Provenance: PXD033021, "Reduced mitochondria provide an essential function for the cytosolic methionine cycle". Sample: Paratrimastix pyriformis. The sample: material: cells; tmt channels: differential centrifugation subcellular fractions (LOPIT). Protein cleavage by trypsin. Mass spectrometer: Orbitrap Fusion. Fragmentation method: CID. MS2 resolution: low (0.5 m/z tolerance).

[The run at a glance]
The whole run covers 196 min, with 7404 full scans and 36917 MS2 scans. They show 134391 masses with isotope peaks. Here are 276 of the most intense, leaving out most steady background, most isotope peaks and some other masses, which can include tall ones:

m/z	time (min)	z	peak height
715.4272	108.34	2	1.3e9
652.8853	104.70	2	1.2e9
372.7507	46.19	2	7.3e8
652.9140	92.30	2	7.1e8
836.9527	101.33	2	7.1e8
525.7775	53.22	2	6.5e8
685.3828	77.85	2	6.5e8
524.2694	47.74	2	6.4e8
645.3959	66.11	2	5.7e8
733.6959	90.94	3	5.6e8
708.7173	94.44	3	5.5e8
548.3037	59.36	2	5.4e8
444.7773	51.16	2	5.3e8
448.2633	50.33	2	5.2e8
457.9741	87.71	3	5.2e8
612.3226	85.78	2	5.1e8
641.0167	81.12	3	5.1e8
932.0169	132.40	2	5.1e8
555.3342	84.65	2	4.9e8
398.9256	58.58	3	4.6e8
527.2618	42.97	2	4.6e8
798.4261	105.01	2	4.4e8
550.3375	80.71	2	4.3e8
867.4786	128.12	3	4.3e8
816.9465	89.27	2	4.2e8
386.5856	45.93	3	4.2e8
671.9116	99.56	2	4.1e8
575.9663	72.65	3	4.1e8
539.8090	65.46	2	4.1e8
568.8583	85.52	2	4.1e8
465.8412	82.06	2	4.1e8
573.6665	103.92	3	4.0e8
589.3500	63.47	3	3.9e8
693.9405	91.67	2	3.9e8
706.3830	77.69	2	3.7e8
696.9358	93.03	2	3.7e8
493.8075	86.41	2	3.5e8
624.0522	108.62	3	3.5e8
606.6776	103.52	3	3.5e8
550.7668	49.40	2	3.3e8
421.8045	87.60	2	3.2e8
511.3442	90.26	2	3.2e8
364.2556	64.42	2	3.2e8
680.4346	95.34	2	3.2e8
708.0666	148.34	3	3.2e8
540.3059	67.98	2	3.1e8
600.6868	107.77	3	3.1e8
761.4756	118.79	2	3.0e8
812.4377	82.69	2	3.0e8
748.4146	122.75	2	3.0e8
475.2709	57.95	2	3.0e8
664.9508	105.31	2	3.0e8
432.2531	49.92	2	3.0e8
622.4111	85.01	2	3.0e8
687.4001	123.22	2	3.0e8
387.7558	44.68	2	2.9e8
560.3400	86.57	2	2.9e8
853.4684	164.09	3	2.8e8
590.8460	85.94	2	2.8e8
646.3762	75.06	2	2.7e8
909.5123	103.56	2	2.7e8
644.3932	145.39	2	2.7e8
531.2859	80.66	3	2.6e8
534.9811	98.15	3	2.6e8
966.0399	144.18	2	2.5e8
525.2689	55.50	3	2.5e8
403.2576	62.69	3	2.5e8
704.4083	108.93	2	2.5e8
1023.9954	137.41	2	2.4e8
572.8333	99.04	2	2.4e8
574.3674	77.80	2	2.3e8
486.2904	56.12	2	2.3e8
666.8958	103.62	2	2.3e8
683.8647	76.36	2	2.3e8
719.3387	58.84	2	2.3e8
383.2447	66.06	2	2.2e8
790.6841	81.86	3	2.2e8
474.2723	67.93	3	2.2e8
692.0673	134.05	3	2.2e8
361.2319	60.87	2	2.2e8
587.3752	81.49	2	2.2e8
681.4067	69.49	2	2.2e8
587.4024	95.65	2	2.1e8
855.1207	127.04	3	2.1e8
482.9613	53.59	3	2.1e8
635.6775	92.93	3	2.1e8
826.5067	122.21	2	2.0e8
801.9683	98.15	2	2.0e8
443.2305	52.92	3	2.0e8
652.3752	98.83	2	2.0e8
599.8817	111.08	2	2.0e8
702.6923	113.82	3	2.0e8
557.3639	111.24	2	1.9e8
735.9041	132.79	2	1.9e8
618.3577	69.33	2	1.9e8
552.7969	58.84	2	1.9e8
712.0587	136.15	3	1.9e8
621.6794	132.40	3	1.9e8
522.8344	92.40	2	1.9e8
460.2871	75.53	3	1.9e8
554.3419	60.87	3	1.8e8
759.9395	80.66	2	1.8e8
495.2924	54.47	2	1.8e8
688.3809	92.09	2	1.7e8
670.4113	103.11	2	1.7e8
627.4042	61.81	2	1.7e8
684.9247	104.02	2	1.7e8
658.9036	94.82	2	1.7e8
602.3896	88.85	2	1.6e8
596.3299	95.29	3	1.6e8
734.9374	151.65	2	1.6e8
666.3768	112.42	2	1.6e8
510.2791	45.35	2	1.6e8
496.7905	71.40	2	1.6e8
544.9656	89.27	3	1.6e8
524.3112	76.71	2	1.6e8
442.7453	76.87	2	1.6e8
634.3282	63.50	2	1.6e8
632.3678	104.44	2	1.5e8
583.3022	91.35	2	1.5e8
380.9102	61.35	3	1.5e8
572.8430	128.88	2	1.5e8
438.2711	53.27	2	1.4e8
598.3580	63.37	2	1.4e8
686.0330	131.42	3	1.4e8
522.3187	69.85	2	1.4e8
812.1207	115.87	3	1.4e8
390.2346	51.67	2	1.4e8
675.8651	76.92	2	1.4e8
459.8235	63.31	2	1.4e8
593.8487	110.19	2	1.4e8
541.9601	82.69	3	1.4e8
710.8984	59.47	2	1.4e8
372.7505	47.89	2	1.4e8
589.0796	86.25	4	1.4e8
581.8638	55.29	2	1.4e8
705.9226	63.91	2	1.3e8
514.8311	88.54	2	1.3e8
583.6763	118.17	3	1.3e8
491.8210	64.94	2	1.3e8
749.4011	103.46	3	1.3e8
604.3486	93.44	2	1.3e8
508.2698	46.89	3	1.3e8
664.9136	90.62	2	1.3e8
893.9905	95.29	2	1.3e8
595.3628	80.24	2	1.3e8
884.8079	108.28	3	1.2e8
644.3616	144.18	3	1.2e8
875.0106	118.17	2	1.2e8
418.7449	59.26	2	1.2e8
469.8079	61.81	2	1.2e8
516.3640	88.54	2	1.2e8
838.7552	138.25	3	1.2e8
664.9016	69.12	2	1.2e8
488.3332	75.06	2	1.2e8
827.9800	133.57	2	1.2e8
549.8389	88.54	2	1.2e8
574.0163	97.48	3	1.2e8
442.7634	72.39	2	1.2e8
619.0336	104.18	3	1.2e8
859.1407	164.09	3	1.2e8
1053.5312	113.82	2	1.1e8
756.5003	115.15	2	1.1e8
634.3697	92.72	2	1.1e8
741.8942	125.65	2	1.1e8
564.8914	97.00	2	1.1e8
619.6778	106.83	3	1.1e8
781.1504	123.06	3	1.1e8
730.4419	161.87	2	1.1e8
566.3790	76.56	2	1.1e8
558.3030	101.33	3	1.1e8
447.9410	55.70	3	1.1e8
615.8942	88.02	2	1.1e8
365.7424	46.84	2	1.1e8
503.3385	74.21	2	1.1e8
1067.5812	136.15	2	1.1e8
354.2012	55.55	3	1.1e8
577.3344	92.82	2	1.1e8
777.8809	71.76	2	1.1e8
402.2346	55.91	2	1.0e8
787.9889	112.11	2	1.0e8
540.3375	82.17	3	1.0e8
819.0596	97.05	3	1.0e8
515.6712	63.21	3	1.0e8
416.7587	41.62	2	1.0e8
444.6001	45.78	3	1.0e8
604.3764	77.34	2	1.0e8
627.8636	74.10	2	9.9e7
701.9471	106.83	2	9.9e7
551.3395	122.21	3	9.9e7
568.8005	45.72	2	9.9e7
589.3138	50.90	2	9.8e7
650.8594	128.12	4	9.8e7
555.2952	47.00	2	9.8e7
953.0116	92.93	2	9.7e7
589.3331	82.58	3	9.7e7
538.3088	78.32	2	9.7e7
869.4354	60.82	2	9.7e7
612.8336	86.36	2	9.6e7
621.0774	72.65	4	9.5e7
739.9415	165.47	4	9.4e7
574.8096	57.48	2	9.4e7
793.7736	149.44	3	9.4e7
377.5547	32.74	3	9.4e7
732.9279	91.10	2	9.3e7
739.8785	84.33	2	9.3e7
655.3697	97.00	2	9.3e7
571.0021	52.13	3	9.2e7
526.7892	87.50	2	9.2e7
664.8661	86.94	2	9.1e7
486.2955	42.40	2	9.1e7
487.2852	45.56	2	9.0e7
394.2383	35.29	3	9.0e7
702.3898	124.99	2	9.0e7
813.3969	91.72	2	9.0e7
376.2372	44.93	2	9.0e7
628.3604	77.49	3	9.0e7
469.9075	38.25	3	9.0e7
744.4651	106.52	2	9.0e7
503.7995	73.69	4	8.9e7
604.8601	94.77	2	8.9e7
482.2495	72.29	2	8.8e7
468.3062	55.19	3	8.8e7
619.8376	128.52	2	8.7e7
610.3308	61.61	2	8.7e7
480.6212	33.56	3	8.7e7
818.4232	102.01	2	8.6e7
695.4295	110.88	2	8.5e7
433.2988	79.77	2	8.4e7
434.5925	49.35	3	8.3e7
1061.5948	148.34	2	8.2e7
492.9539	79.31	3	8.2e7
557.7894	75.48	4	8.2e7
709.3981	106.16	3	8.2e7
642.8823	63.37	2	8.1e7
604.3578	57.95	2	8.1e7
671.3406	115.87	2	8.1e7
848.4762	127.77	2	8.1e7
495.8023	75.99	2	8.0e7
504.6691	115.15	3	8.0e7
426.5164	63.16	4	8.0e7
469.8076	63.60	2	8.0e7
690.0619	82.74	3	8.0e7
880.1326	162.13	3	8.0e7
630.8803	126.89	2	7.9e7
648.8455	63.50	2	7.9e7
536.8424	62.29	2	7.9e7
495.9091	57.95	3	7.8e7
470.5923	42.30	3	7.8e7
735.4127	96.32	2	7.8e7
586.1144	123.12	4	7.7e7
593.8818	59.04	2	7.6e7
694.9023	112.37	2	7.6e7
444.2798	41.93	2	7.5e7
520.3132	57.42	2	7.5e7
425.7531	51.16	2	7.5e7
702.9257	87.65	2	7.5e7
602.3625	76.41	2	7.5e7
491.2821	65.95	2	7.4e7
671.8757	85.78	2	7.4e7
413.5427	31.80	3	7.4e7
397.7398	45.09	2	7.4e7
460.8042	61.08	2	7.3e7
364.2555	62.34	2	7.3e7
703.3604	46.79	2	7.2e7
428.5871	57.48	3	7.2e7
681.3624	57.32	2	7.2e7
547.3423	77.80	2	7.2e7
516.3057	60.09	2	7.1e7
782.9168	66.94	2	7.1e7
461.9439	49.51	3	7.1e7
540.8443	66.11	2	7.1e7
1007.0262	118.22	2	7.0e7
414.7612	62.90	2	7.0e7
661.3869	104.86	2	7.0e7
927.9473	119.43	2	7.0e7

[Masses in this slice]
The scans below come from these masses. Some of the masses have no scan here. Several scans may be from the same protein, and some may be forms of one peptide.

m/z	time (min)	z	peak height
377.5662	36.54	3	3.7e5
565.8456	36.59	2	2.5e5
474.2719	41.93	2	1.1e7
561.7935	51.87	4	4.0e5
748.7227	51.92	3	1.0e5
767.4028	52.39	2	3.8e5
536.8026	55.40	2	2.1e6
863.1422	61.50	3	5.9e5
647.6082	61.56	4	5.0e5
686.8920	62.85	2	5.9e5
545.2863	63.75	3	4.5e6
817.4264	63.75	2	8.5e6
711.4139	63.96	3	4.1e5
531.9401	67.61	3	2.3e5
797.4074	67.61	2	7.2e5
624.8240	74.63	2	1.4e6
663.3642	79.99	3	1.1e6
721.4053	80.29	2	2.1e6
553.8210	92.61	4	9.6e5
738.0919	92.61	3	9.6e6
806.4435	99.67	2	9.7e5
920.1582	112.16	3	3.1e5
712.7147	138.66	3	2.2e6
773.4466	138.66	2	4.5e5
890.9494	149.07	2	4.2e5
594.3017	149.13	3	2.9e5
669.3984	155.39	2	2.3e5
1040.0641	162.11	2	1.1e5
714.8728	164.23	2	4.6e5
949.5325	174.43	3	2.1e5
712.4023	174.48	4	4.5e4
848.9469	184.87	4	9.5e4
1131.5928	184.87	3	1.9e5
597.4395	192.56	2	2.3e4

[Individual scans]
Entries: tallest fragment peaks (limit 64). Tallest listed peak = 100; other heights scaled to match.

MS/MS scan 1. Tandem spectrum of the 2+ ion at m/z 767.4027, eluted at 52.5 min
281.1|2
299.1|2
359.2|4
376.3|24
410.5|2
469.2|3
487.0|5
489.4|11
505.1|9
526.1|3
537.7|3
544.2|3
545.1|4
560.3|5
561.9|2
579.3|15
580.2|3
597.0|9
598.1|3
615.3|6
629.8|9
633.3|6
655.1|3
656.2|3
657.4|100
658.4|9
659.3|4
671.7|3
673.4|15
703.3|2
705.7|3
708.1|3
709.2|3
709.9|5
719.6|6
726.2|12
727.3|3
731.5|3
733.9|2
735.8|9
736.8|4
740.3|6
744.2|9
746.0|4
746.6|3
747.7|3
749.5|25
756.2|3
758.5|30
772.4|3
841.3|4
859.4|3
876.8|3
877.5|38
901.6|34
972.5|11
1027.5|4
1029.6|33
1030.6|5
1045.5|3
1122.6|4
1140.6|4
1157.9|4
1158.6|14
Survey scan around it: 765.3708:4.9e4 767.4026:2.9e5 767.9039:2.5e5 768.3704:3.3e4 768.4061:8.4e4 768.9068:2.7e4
Peak identities:
ion	m/z
y1	376.3
y2	489.4
b5	505.1
b6-H2O	544.2
y3	560.3
y9(2+)	579.3
b7-H2O	615.3
y10(2+)	629.8
b7	633.3
y4	657.4
y4 iso1	658.4
y11(2+)	673.4
b8-H2O	744.2
p-H2O(2+)	758.5
y5	772.4
b9-H2O	859.4
b9	877.5
y6	901.6
y7	972.5
b11-H2O	1027.5
y8	1029.6
y8 iso1	1030.6
b11	1045.5
b12	1158.6
Assignment: STSTQGAEDPALK(tmt) (confidence 99%)

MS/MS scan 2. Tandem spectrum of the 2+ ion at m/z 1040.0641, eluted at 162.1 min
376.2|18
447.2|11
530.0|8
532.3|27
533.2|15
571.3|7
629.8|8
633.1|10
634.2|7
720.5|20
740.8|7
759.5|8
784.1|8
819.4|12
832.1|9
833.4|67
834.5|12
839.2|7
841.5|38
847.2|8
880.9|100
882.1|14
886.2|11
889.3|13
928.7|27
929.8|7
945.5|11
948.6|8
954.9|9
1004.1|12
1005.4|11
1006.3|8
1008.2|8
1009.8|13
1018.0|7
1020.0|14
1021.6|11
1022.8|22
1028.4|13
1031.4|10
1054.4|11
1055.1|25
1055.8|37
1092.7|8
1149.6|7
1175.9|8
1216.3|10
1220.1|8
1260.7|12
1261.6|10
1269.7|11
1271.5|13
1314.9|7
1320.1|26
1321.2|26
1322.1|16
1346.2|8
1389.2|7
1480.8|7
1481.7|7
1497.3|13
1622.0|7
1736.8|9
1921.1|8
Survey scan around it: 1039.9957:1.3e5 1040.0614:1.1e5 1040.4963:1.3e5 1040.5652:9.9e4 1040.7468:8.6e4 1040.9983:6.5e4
Peak identities:
ion	m/z
b3	571.3
a5	759.5
y7	819.4
b7	945.5
y9	1021.6
b10	1260.7
b10 iso1	1261.6
y15	1622.0
y16	1736.8
Assignment: (tmt)-LDLSETGISDFSSLIPR (confidence 50%)

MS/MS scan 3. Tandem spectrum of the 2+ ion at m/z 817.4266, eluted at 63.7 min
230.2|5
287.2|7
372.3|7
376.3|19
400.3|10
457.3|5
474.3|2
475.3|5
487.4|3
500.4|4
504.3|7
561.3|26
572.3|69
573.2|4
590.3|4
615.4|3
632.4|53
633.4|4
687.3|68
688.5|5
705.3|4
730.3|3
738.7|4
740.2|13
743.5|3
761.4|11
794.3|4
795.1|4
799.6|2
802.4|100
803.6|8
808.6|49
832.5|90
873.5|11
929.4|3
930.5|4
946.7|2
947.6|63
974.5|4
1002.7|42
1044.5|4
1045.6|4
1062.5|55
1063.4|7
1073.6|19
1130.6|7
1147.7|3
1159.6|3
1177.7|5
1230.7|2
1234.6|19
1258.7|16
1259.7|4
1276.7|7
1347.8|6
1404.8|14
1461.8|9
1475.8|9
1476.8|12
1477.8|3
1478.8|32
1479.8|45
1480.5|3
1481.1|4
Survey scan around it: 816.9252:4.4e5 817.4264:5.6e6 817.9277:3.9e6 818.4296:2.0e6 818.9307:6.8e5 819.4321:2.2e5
Peak identities:
ion	m/z
b1	287.2
a2	372.3
y1	376.3
b2	400.3
b3	457.3
y7(2+)	474.3
y2-NH3	487.4
y2	504.3
y3	561.3
b4	572.3
b4 iso1	573.2
y4-NH3	615.4
y4	632.4
y4 iso1	633.4
b5	687.3
b5 iso1	688.5
y5-H2O	743.5
y5	761.4
b6	802.4
p-H2O(2+)	808.6
y6	832.5
b7	873.5
y7-H2O	929.4
y7-NH3	930.5
y7	947.6
a8	974.5
b8	1002.7
y8-H2O	1044.5
y8	1062.5
y8 iso1	1063.4
b9	1073.6
b10	1130.6
y9-H2O	1159.6
y9	1177.7
a11	1230.7
y10	1234.6
b11	1258.7
b11 iso1	1259.7
y11	1347.8
Assignment: (tmt)-GLGDDDAEAGQK(tmt) (confidence 99%)

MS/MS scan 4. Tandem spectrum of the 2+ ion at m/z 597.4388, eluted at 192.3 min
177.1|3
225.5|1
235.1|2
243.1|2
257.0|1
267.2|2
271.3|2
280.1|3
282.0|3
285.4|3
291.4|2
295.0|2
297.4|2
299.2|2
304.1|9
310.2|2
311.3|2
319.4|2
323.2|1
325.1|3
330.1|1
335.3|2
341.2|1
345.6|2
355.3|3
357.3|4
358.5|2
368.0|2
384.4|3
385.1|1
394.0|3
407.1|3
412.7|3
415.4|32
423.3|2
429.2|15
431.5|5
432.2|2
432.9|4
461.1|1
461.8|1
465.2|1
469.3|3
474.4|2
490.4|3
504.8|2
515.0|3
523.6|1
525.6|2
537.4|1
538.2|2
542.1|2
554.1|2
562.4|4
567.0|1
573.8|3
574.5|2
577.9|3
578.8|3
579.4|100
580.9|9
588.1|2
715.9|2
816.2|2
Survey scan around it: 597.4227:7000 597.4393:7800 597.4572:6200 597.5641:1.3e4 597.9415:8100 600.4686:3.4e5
Peak identities: -
Assignment: unidentified

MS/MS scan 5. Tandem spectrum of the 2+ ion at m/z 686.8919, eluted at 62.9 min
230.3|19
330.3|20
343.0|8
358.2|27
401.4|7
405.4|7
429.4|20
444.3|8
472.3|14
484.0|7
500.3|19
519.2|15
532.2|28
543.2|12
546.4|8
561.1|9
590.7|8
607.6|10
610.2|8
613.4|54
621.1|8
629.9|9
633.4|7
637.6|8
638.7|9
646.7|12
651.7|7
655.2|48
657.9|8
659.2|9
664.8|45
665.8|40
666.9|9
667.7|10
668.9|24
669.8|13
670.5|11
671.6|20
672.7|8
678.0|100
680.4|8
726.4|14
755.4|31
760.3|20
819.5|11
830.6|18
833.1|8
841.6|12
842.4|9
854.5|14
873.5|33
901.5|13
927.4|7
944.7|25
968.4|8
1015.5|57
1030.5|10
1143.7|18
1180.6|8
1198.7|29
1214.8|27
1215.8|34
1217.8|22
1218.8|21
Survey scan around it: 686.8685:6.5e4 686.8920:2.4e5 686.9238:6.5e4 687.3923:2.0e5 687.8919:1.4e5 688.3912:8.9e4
Peak identities:
ion	m/z
a1	330.3
b1	358.2
a2	401.4
y3	405.4
b2	429.4
a3	472.3
b3	500.3
y4	519.2
b4	613.4
p-H2O(2+)	678.0
b6	755.4
y7	760.3
b7	854.5
y8	873.5
y9-NH3	927.4
y10	1015.5
b10-H2O	1180.6
b10	1198.7
Assignment: (tmt)-QAALAAVNTER (confidence 99%)

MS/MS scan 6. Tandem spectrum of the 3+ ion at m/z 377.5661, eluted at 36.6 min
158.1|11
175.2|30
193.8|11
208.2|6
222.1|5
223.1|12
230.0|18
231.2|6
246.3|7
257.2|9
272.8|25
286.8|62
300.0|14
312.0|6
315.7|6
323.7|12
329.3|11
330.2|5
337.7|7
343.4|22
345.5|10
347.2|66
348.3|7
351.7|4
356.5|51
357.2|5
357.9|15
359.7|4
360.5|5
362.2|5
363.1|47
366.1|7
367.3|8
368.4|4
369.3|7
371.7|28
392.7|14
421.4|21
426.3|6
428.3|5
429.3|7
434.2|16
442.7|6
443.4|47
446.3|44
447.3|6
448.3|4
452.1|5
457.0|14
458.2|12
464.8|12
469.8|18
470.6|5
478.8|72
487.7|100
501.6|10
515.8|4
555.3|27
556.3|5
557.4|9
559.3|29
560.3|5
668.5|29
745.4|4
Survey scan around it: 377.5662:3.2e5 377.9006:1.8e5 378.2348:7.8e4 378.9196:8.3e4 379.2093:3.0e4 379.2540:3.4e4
Peak identities:
ion	m/z
y1-NH3	158.1
y1	175.2
b1(2+)	193.8
y2	246.3
b3(2+)	286.8
y3-H2O	329.3
b4(2+)	343.4
y3	347.2
p-H2O(3+)	371.7
b5(2+)	392.7
b2-NH3	426.3
b6(2+) or b2	443.4
y4	446.3
y4 iso1	447.3
b7-H2O(2+)	469.8
b7(2+)	478.8
b3-NH3	555.3
b3-NH3 iso1	556.3
y5	559.3
y5 iso1	560.3
y7	745.4
Assignment: (tmt)-RGELVTAR (confidence 99%)

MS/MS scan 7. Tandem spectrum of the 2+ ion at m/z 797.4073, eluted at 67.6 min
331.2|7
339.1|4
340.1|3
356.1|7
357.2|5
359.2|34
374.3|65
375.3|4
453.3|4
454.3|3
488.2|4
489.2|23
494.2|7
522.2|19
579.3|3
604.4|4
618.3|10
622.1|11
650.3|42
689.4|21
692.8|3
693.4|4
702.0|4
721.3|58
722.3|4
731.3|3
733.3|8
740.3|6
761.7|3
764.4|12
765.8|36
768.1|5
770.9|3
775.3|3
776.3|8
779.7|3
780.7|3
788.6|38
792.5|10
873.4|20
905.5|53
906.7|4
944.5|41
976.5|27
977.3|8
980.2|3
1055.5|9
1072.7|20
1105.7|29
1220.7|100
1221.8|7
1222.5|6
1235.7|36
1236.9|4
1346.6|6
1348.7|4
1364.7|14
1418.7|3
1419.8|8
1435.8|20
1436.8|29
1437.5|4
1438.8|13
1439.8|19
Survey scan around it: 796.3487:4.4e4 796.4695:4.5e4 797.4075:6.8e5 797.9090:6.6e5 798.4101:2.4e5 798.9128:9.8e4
Peak identities:
ion	m/z
a1	331.2
b1	359.2
y3	374.3
y3 iso1	375.3
y4	489.2
a2	494.2
b2	522.2
y5	618.3
b3	650.3
y6	689.4
a4	693.4
b4	721.3
b4 iso1	722.3
a5	764.4
b5-NH3	775.3
p-H2O(2+)	788.6
b5	792.5
y8	873.4
b6	905.5
y9	944.5
b7	976.5
b7 iso1	977.3
y10-NH3	1055.5
y10	1072.7
b8	1105.7
b9	1220.7
b9 iso1	1221.8
y11	1235.7
y11 iso1	1236.9
b10	1348.7
b11	1419.8
Assignment: (tmt)-EYQAALAEDQAR (confidence 99%)

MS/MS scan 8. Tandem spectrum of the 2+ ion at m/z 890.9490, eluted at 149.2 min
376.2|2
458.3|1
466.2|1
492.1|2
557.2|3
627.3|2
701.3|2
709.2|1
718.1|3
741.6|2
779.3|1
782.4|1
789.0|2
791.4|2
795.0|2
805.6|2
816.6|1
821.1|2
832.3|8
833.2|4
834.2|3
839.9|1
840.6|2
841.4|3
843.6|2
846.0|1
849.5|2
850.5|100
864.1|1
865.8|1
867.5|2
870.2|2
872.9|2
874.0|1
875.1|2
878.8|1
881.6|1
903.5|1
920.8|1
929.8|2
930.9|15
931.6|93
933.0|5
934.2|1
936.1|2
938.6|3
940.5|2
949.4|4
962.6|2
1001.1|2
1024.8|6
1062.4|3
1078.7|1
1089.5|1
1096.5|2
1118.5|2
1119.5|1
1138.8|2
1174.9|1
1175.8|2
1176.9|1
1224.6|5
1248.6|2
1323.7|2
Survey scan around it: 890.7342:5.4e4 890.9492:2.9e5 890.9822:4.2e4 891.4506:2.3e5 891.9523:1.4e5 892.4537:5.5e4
Peak identities:
ion	m/z
b3	557.2
y7	850.5
b6	931.6
y8	949.4
y10	1224.6
Assignment: (tmt)-DIVQFVPFNQC(cam)AN (confidence 99%)

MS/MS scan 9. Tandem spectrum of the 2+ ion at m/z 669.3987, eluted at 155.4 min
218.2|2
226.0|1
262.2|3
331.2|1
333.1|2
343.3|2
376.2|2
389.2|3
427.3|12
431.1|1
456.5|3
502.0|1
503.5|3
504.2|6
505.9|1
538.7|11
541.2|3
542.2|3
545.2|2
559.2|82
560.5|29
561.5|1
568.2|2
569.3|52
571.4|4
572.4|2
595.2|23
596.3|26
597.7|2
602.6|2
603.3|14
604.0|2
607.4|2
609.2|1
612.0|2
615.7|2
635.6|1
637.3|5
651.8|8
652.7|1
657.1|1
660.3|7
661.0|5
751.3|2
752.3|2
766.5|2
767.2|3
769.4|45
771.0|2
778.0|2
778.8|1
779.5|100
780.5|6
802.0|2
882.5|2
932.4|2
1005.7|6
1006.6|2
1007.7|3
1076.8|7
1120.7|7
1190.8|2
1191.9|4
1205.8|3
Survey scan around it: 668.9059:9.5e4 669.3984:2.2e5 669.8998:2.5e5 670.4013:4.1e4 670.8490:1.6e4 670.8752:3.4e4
Peak identities:
ion	m/z
y2	262.2
b1	343.3
b2	456.5
y5-H2O	541.2
y5	559.2
b3	569.3
p-H2O(2+)	660.3
y7	769.4
b5	779.5
b5 iso1	780.5
y8	882.5
b7	1005.7
b7 iso1	1006.6
b8	1076.8
b9	1205.8
Assignment: (tmt)-LLIPIPEAEN (confidence 99%)

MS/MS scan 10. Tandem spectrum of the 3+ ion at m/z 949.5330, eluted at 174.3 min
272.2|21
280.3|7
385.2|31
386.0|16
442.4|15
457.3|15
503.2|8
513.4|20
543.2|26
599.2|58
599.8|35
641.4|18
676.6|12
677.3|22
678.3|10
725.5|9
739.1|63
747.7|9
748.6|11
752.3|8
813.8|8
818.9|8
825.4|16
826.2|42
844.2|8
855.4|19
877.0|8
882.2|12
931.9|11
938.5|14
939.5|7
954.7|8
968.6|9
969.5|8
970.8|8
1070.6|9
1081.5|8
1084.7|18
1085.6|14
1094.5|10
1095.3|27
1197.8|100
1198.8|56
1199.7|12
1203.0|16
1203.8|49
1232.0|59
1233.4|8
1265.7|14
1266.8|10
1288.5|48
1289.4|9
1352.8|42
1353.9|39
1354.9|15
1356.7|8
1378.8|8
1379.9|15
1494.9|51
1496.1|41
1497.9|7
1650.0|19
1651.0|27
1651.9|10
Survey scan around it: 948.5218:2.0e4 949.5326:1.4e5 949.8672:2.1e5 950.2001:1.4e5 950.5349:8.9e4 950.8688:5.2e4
Peak identities:
ion	m/z
y2	272.2
y3	385.2
y4	442.4
b6(2+)	457.3
b2	503.2
y5	513.4
y6	641.4
y13(2+)	677.3
b12-H2O(2+)	739.1
b14(2+) or y16(2+)	825.4
y8	855.4
y17(2+)	882.2
y9	954.7
b8	1084.7
b8 iso1	1085.6
b9	1197.8
b22(2+)	1232.0
b23(2+)	1288.5
y13	1352.8
y13 iso1	1353.9
b11-NH3	1378.8
b12	1494.9
y16	1650.0
Assignment: (tmt)-WSPIEAGNIPTVPGMIVTLQAGLPR (confidence 99%)

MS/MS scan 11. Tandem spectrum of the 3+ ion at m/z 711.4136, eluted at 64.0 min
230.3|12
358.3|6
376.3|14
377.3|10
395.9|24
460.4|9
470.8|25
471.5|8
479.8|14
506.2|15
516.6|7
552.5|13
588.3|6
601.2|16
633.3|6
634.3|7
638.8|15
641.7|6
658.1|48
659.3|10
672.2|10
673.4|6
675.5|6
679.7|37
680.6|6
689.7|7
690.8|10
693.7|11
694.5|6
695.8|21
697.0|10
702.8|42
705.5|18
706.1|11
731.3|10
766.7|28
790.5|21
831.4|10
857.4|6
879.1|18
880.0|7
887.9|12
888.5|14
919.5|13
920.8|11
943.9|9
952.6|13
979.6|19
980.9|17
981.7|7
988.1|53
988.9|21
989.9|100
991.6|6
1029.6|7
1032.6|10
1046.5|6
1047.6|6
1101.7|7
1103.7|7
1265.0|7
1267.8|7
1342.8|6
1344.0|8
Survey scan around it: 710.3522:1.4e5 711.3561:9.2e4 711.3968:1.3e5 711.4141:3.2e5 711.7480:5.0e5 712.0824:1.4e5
Peak identities:
ion	m/z
y1	376.3
y3(2+)	395.9
y4(2+)	460.4
b7-H2O(2+)	470.8
b7(2+)	479.8
b8-H2O(2+)	506.2
y6(2+)	552.5
b3	601.2
y8(2+)	638.8
b4 or b11(2+)	672.2
y9(2+)	695.8
p-H2O(3+)	705.5
y10(2+)	731.3
y11(2+)	766.7
y3	790.5
y12(2+)	831.4
b6	857.4
b13(2+) or y13-H2O(2+)	879.1
y13(2+)	887.9
y4	919.5
b8	1029.6
y5	1032.6
y6	1103.7
b11	1342.8
Assignment: (tmt)-QNEAANTAALEGK(tmt)K(tmt) (confidence 99%)

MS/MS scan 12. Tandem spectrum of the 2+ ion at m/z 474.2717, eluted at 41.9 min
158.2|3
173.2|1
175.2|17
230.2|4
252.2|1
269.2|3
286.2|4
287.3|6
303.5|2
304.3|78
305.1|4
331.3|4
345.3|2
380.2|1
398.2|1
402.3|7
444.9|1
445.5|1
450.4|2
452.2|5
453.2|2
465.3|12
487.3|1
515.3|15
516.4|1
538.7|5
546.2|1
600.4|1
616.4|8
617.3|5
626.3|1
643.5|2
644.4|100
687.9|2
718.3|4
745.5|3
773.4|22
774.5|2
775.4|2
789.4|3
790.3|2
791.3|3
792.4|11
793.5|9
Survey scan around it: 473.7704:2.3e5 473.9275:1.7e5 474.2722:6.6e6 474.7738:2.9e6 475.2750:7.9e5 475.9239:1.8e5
Peak identities: -
Assignment: none found

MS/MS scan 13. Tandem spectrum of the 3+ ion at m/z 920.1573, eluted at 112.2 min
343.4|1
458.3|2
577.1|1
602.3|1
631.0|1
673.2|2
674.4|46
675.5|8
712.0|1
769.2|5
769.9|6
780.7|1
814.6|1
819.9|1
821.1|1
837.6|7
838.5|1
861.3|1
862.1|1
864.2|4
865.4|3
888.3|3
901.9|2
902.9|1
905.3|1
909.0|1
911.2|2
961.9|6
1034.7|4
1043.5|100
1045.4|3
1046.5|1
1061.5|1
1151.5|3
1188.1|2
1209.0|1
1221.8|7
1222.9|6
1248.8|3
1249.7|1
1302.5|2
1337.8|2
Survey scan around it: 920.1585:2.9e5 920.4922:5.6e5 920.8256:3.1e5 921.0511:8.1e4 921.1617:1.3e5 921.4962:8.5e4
Peak identities:
ion	m/z
b4	674.4
b4 iso1	675.5
y7	837.6
y7 iso1	838.5
b16(2+)	961.9
y19(2+)	1043.5
y21(2+)	1151.5
y11	1221.8
y11 iso1	1222.9
Assignment: (tmt)-LDTDPAPTRPEDLAAEPQLNPLR (confidence 90%)

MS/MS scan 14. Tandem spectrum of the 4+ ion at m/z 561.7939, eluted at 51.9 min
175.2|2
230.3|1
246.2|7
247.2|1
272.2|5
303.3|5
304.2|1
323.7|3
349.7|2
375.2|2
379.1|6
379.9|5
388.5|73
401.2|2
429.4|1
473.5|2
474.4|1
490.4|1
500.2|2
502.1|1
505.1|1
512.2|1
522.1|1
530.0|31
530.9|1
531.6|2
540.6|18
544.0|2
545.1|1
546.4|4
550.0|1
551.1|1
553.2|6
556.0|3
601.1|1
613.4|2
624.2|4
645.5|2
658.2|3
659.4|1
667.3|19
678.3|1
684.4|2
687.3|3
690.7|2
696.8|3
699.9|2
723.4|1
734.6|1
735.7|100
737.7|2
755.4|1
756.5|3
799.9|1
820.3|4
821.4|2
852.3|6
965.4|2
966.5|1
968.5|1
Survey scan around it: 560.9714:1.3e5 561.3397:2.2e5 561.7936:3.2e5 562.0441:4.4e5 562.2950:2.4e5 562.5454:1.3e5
Peak identities:
ion	m/z
y2	246.2
y5(2+)	323.7
y6(2+)	388.5
b5-NH3 or b16(3+)	667.3
b12(2+)	735.7
Assignment: (tmt)-QAALAAVNTERDERDEAR (confidence 99%)

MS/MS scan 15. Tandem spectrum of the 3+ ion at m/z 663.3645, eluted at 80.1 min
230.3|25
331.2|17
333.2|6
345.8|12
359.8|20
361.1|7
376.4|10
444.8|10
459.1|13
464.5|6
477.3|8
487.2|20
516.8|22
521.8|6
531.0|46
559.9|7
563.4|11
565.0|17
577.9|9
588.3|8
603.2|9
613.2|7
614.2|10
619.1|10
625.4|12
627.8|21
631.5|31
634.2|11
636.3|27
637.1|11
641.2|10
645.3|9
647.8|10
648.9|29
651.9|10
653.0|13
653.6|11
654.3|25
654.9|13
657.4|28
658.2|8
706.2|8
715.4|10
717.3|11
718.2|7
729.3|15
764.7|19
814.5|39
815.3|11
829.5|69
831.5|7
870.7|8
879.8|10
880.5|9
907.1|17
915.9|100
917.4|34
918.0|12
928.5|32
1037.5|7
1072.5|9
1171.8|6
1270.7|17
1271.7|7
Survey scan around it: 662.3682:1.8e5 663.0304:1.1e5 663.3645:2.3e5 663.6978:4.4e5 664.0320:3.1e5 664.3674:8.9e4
Peak identities:
ion	m/z
y3	331.2
a1	333.2
b1	361.1
b4(2+)	459.1
b6(2+) or y5	531.0
y6	717.3
y6 iso1	718.2
b9(2+)	729.3
y13(2+)	814.5
b11(2+)	829.5
y7	831.5
y8	928.5
y10	1072.5
y12	1270.7
Assignment: (tmt)-MK(tmt)PTGSPNWAEVGR (confidence 99%)

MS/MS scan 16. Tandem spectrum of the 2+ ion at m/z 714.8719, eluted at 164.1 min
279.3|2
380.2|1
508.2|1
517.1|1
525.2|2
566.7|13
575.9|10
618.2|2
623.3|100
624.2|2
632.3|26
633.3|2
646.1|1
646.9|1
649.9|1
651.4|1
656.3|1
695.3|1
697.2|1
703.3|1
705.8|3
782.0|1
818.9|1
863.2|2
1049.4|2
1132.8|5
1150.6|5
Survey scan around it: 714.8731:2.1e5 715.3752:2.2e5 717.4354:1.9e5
Peak identities:
ion	m/z
y2	279.3
y3	380.2
p-H2O(2+)	705.8
b6	863.2
b8-H2O	1132.8
b8	1150.6
Assignment: (tmt)-GTAFQEWTIF (confidence 90%)

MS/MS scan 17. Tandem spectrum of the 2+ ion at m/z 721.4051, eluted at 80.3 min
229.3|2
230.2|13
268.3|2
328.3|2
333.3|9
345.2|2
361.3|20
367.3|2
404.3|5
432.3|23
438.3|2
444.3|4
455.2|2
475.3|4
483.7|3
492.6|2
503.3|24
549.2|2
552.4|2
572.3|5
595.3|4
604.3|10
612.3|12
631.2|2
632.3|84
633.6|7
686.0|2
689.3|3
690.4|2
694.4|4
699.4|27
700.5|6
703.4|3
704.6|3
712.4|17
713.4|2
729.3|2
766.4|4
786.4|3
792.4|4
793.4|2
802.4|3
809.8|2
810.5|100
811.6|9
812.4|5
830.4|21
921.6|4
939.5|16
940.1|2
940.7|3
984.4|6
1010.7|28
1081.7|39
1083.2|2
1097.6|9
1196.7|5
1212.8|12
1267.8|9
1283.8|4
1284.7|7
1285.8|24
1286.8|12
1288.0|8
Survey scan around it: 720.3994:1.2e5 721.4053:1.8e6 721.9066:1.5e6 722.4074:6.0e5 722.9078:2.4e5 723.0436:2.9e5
Peak identities:
ion	m/z
a1	333.3
y3	345.2
b1	361.3
a2	404.3
b2	432.3
a3	475.3
b3	503.3
y6-NH3	595.3
a4	604.3
y6	612.3
b4	632.3
p-H2O(2+)	712.4
b5	729.3
y8-H2O	792.4
a6	802.4
y8	810.5
y8 iso1	811.6
b6	830.4
y9-H2O	921.6
y9	939.5
b8	984.4
y10	1010.7
y11	1081.7
b9	1097.6
b10	1196.7
b11	1267.8
Assignment: (tmt)-MAAEPTPGIVAR (confidence 99%)

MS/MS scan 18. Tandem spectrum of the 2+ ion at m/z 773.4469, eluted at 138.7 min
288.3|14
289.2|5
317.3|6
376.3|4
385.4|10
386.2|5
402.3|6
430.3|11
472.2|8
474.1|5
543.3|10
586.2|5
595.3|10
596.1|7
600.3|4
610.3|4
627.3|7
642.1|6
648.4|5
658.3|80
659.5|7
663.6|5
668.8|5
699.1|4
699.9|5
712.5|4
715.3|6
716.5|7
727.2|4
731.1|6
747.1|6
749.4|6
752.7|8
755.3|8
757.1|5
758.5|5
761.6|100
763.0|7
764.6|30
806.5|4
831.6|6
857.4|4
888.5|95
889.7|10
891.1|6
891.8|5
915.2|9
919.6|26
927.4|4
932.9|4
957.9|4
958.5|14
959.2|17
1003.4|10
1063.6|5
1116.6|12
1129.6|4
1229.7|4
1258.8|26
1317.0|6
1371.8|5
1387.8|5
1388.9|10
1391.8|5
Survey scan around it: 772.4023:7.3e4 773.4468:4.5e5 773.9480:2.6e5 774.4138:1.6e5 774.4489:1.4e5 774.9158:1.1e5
Peak identities:
ion	m/z
y2	288.3
b1	317.3
a2	402.3
b2	430.3
b3	543.3
y5-NH3	610.3
y5	627.3
b4	658.3
b4 iso1	659.5
b5	715.3
p-H2O(2+)	764.6
y7	831.6
y8	888.5
b7	919.6
y9	1003.4
y10	1116.6
b9	1129.6
y11	1229.7
b10	1258.8
b11	1371.8
Assignment: (tmt)-SILDGGFPLEIR (confidence 99%)

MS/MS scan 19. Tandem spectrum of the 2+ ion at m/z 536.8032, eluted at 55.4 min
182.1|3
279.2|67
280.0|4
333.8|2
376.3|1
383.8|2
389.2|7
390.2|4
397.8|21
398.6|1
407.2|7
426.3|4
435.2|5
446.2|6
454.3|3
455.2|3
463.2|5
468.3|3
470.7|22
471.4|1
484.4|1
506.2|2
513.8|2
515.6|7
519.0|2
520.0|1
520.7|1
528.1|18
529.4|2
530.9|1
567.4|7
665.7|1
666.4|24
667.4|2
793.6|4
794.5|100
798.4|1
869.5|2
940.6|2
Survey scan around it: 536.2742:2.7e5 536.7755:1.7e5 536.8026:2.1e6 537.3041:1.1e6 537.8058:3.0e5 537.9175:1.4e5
Peak identities: -
Assignment: not identified

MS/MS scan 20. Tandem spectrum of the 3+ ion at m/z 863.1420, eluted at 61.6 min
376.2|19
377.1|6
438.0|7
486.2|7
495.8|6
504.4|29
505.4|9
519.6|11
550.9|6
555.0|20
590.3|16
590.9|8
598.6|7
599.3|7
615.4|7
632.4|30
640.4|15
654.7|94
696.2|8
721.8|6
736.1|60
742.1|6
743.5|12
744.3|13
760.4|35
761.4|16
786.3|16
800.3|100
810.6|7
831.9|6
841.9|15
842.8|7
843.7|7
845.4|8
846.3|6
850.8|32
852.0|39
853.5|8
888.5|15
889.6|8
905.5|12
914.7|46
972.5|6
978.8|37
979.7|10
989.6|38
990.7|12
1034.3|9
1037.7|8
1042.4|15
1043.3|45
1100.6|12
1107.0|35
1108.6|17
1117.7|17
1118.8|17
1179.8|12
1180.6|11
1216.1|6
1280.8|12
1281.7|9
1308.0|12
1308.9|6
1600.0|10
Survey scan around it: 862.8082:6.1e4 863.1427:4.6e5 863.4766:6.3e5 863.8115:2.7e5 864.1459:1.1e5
Peak identities:
ion	m/z
y1	376.2
y1 iso1	377.1
b4(2+)	438.0
y6(2+)	495.8
y2	504.4
y2 iso1	505.4
b5(2+)	519.6
b6(2+)	555.0
b7(2+)	590.3
y3-NH3	615.4
y3	632.4
b8(2+)	654.7
b9(2+)	736.1
y4-NH3	743.5
y4	760.4
y4 iso1	761.4
b10(2+)	800.3
b11(2+)	850.8
y5	888.5
y5 iso1	889.6
b12-H2O(2+)	905.5
b12(2+)	914.7
y6-NH3	972.5
b13(2+)	978.8
y6	989.6
y6 iso1	990.7
b5	1037.7
b14(2+)	1042.4
y7-NH3	1100.6
b15(2+)	1107.0
b6	1108.6
y7	1117.7
b7	1179.8
b7 iso1	1180.6
y8	1280.8
y8 iso1	1281.7
Assignment: (tmt)-K(tmt)ASEYAAQYQTQQQQK(tmt) (confidence 99%)

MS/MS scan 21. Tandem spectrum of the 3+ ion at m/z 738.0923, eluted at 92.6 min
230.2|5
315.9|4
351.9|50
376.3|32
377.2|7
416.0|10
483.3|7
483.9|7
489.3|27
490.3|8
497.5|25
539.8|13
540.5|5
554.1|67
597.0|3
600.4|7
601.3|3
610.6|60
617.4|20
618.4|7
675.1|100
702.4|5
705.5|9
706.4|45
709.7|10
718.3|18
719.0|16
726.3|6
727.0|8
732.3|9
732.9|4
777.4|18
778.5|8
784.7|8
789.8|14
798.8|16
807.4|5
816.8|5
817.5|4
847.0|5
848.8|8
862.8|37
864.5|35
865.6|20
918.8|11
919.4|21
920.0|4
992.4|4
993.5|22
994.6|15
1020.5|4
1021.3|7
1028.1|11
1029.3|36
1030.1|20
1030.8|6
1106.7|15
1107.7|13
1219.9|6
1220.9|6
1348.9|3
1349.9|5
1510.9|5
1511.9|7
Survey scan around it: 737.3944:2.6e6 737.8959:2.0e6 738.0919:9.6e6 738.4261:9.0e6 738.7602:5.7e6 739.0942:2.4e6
Peak identities:
ion	m/z
b2(2+)	351.9
y1	376.3
y1 iso1	377.2
b3(2+)	416.0
y2	489.3
y2 iso1	490.3
y6(2+) or b4(2+)	497.5
y7(2+) or b5(2+)	554.1
y3-NH3	600.4
y3-NH3 iso1	601.3
y8(2+) or b6(2+)	610.6
y3	617.4
y3 iso1	618.4
b7(2+)	675.1
b2	702.4
b8(2+)	718.3
p-H2O(3+)	732.3
y4	777.4
y4 iso1	778.5
b9-H2O(2+) or b9-NH3(2+)	789.8
b9(2+)	798.8
b10(2+)	862.8
y5	864.5
y5 iso1	865.6
b11(2+)	919.4
y6 or b4	993.5
b5 or y7	1106.7
b7	1348.9
y10	1510.9
Assignment: (tmt)-K(tmt)DQYLLESC(cam)QLK(tmt) (confidence 99%)

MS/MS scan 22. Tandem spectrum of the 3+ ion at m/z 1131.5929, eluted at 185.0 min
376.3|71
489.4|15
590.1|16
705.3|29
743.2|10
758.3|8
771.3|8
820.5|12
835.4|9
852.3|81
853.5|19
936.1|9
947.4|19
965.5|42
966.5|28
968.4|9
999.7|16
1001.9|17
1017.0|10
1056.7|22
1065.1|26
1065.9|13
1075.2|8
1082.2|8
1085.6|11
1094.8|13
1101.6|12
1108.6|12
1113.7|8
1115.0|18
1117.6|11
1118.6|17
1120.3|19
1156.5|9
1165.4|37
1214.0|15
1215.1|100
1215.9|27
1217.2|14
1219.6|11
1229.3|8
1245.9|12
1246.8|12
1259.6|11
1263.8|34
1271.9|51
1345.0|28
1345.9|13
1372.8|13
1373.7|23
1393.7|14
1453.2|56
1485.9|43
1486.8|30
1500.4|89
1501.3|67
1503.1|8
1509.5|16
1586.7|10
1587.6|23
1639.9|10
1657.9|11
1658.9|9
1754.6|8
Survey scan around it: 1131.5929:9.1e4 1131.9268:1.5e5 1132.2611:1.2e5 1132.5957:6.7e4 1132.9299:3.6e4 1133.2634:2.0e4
Peak identities:
ion	m/z
y1	376.3
y2	489.4
y4	705.3
b13-H2O(2+)	820.5
y5-NH3	835.4
y5	852.3
y6	965.5
y6 iso1	966.5
b17-H2O(2+)	1056.7
y8-H2O	1117.6
y8-NH3	1118.6
b20(2+)	1165.4
b21(2+)	1215.1
y10-NH3	1246.8
b9	1259.6
y10	1263.8
b23(2+)	1345.0
b10	1372.8
b11	1485.9
b11 iso1	1486.8
b26-H2O(2+)	1500.4
b26(2+)	1509.5
b12	1586.7
b13-H2O	1639.9
b13	1657.9
b13 iso1	1658.9
Assignment: (tmt)-VIEEEGEEDLLTADDLEGAAVLFDTIK(tmt) (confidence 99%)

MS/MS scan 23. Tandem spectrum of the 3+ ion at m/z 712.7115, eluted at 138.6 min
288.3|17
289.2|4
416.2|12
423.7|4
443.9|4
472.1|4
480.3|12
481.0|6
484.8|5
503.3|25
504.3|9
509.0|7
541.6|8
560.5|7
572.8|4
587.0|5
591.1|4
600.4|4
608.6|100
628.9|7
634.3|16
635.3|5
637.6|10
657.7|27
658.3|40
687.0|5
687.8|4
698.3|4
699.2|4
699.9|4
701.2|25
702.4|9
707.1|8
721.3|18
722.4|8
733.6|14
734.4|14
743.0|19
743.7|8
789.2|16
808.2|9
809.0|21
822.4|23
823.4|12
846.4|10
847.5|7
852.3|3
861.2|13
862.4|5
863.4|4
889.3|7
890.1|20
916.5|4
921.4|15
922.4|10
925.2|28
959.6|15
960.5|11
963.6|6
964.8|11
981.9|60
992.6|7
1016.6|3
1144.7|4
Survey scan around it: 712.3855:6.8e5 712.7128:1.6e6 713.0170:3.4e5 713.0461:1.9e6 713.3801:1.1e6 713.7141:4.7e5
Peak identities:
ion	m/z
y2	288.3
y3	416.2
y4	503.3
y4 iso1	504.3
b9(2+)	572.8
b10(2+)	608.6
y5	634.3
y5 iso1	635.3
b11(2+)	658.3
y6	721.3
y6 iso1	722.4
b13-H2O(2+)	743.0
y7	822.4
y7 iso1	823.4
b6	846.4
b6 iso1	847.5
b15(2+)	861.2
y8	921.4
y8 iso1	922.4
b16(2+)	925.2
b7	959.6
b7 iso1	960.5
b17(2+)	981.9
y9	992.6
b8	1016.6
b9	1144.7
Assignment: (tmt)-SSEAELIGQAVTSMSQLR (confidence 99%)

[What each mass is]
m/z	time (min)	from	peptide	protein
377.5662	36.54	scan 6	(tmt)-RGELVTAR	Uncharacterized protein (A0ABQ8UJV8)
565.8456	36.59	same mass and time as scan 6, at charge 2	(tmt)-RGELVTAR	Uncharacterized protein (A0ABQ8UJV8)
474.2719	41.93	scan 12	unassigned	-
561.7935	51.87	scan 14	(tmt)-QAALAAVNTERDERDEAR	FAS-associated factor 2 (A0ABQ8UQT1)
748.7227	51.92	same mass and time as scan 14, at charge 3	(tmt)-QAALAAVNTERDERDEAR	FAS-associated factor 2 (A0ABQ8UQT1)
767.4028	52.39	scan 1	STSTQGAEDPALK(tmt)	Ribosomal biogenesis regulatory protein (A0ABQ8UJU4)
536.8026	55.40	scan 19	unassigned	-
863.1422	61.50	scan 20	(tmt)-K(tmt)ASEYAAQYQTQQQQK(tmt)	Nicotinic receptor-associated protein 1 (A0ABQ8UIB4)
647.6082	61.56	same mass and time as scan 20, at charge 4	(tmt)-K(tmt)ASEYAAQYQTQQQQK(tmt)	Nicotinic receptor-associated protein 1 (A0ABQ8UIB4)
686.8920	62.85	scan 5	(tmt)-QAALAAVNTER	FAS-associated factor 2 (A0ABQ8UQT1)
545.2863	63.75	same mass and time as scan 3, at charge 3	(tmt)-GLGDDDAEAGQK(tmt)	Ribosomal biogenesis regulatory protein (A0ABQ8UJU4)
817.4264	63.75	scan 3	(tmt)-GLGDDDAEAGQK(tmt)	Ribosomal biogenesis regulatory protein (A0ABQ8UJU4)
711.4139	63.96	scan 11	(tmt)-QNEAANTAALEGK(tmt)K(tmt)	Ribosomal biogenesis regulatory protein (A0ABQ8UJU4)
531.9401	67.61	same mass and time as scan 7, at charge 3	(tmt)-EYQAALAEDQAR	FAS-associated factor 2 (A0ABQ8UQT1)
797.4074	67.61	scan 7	(tmt)-EYQAALAEDQAR	FAS-associated factor 2 (A0ABQ8UQT1)
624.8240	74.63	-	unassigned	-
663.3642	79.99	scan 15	(tmt)-MK(tmt)PTGSPNWAEVGR	Nicotinic receptor-associated protein 1 (A0ABQ8UIB4)
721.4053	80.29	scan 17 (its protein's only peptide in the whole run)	(tmt)-MAAEPTPGIVAR	Protein farnesyltransferase/geranylgeranyltransferase type-1 subunit alpha (A0ABQ8UEK9) (rests on one peptide)
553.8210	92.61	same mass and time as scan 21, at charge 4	(tmt)-K(tmt)DQYLLESC(cam)QLK(tmt)	Ribosomal biogenesis regulatory protein (A0ABQ8UJU4)
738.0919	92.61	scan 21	(tmt)-K(tmt)DQYLLESC(cam)QLK(tmt)	Ribosomal biogenesis regulatory protein (A0ABQ8UJU4)
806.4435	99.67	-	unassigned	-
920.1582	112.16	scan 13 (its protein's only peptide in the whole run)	(tmt)-LDTDPAPTRPEDLAAEPQLNPLR	F-box domain-containing protein (A0ABQ8UDJ6) (rests on one peptide)
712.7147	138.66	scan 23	(tmt)-SSEAELIGQAVTSMSQLR	Nicotinic receptor-associated protein 1 (A0ABQ8UIB4)
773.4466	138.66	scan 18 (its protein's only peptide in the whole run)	(tmt)-SILDGGFPLEIR	Serine/threonine-protein phosphatase 6 regulatory ankyrin repeat subunit B (A0ABQ8UGH7) (rests on one peptide)
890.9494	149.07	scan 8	(tmt)-DIVQFVPFNQC(cam)AN	Nicotinic receptor-associated protein 1 (A0ABQ8UIB4)
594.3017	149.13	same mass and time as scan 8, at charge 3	(tmt)-DIVQFVPFNQC(cam)AN	Nicotinic receptor-associated protein 1 (A0ABQ8UIB4)
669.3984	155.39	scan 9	(tmt)-LLIPIPEAEN	Branchpoint-bridging protein (A0ABQ8UMD6)
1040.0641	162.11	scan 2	(tmt)-LDLSETGISDFSSLIPR (uncertain)	Uncharacterized protein (A0ABQ8UJV8), if the peptide is right
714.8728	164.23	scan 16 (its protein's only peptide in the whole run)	(tmt)-GTAFQEWTIF	Protein kinase domain-containing protein (A0ABQ8UPN3) (rests on one peptide)
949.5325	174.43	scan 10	(tmt)-WSPIEAGNIPTVPGMIVTLQAGLPR	Branchpoint-bridging protein (A0ABQ8UMD6)
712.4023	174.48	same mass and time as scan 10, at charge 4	(tmt)-WSPIEAGNIPTVPGMIVTLQAGLPR	Branchpoint-bridging protein (A0ABQ8UMD6)
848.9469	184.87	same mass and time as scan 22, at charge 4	(tmt)-VIEEEGEEDLLTADDLEGAAVLFDTIK(tmt)	Uncharacterized protein (A0ABQ8UJV8)
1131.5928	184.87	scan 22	(tmt)-VIEEEGEEDLLTADDLEGAAVLFDTIK(tmt)	Uncharacterized protein (A0ABQ8UJV8)
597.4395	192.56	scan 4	unassigned	-

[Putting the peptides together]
- Scans 1, 3, 11 and 21: 4 peptides of Ribosomal biogenesis regulatory protein (PAPYR_5147, A0ABQ8UJU4). These scans cover residues 26-37, 160-173, 240-252 and 334-345 of its 593 residues.
- Scans 5, 7 and 14: 3 peptides of FAS-associated factor 2 (PAPYR_3303, A0ABQ8UQT1). These scans cover residues 149-166 and 175-186 of its 331 residues.
- Scans 6 and 22: 2 peptides of Uncharacterized protein (PAPYR_4566, A0ABQ8UJV8). These scans cover residues 1986-2012 and 2055-2062 of its 2320 residues. Scan 2 may belong here too.
- Scans 8, 15, 20 and 23: 4 peptides of Nicotinic receptor-associated protein 1 (PAPYR_5258, A0ABQ8UIB4). These scans cover residues 40-53, 245-262, 398-413 and 479-491 of its 572 residues.
- Scans 9 and 10: 2 peptides of Branchpoint-bridging protein (PAPYR_5399, A0ABQ8UMD6). These scans cover residues 29-53 and 230-239 of its 482 residues.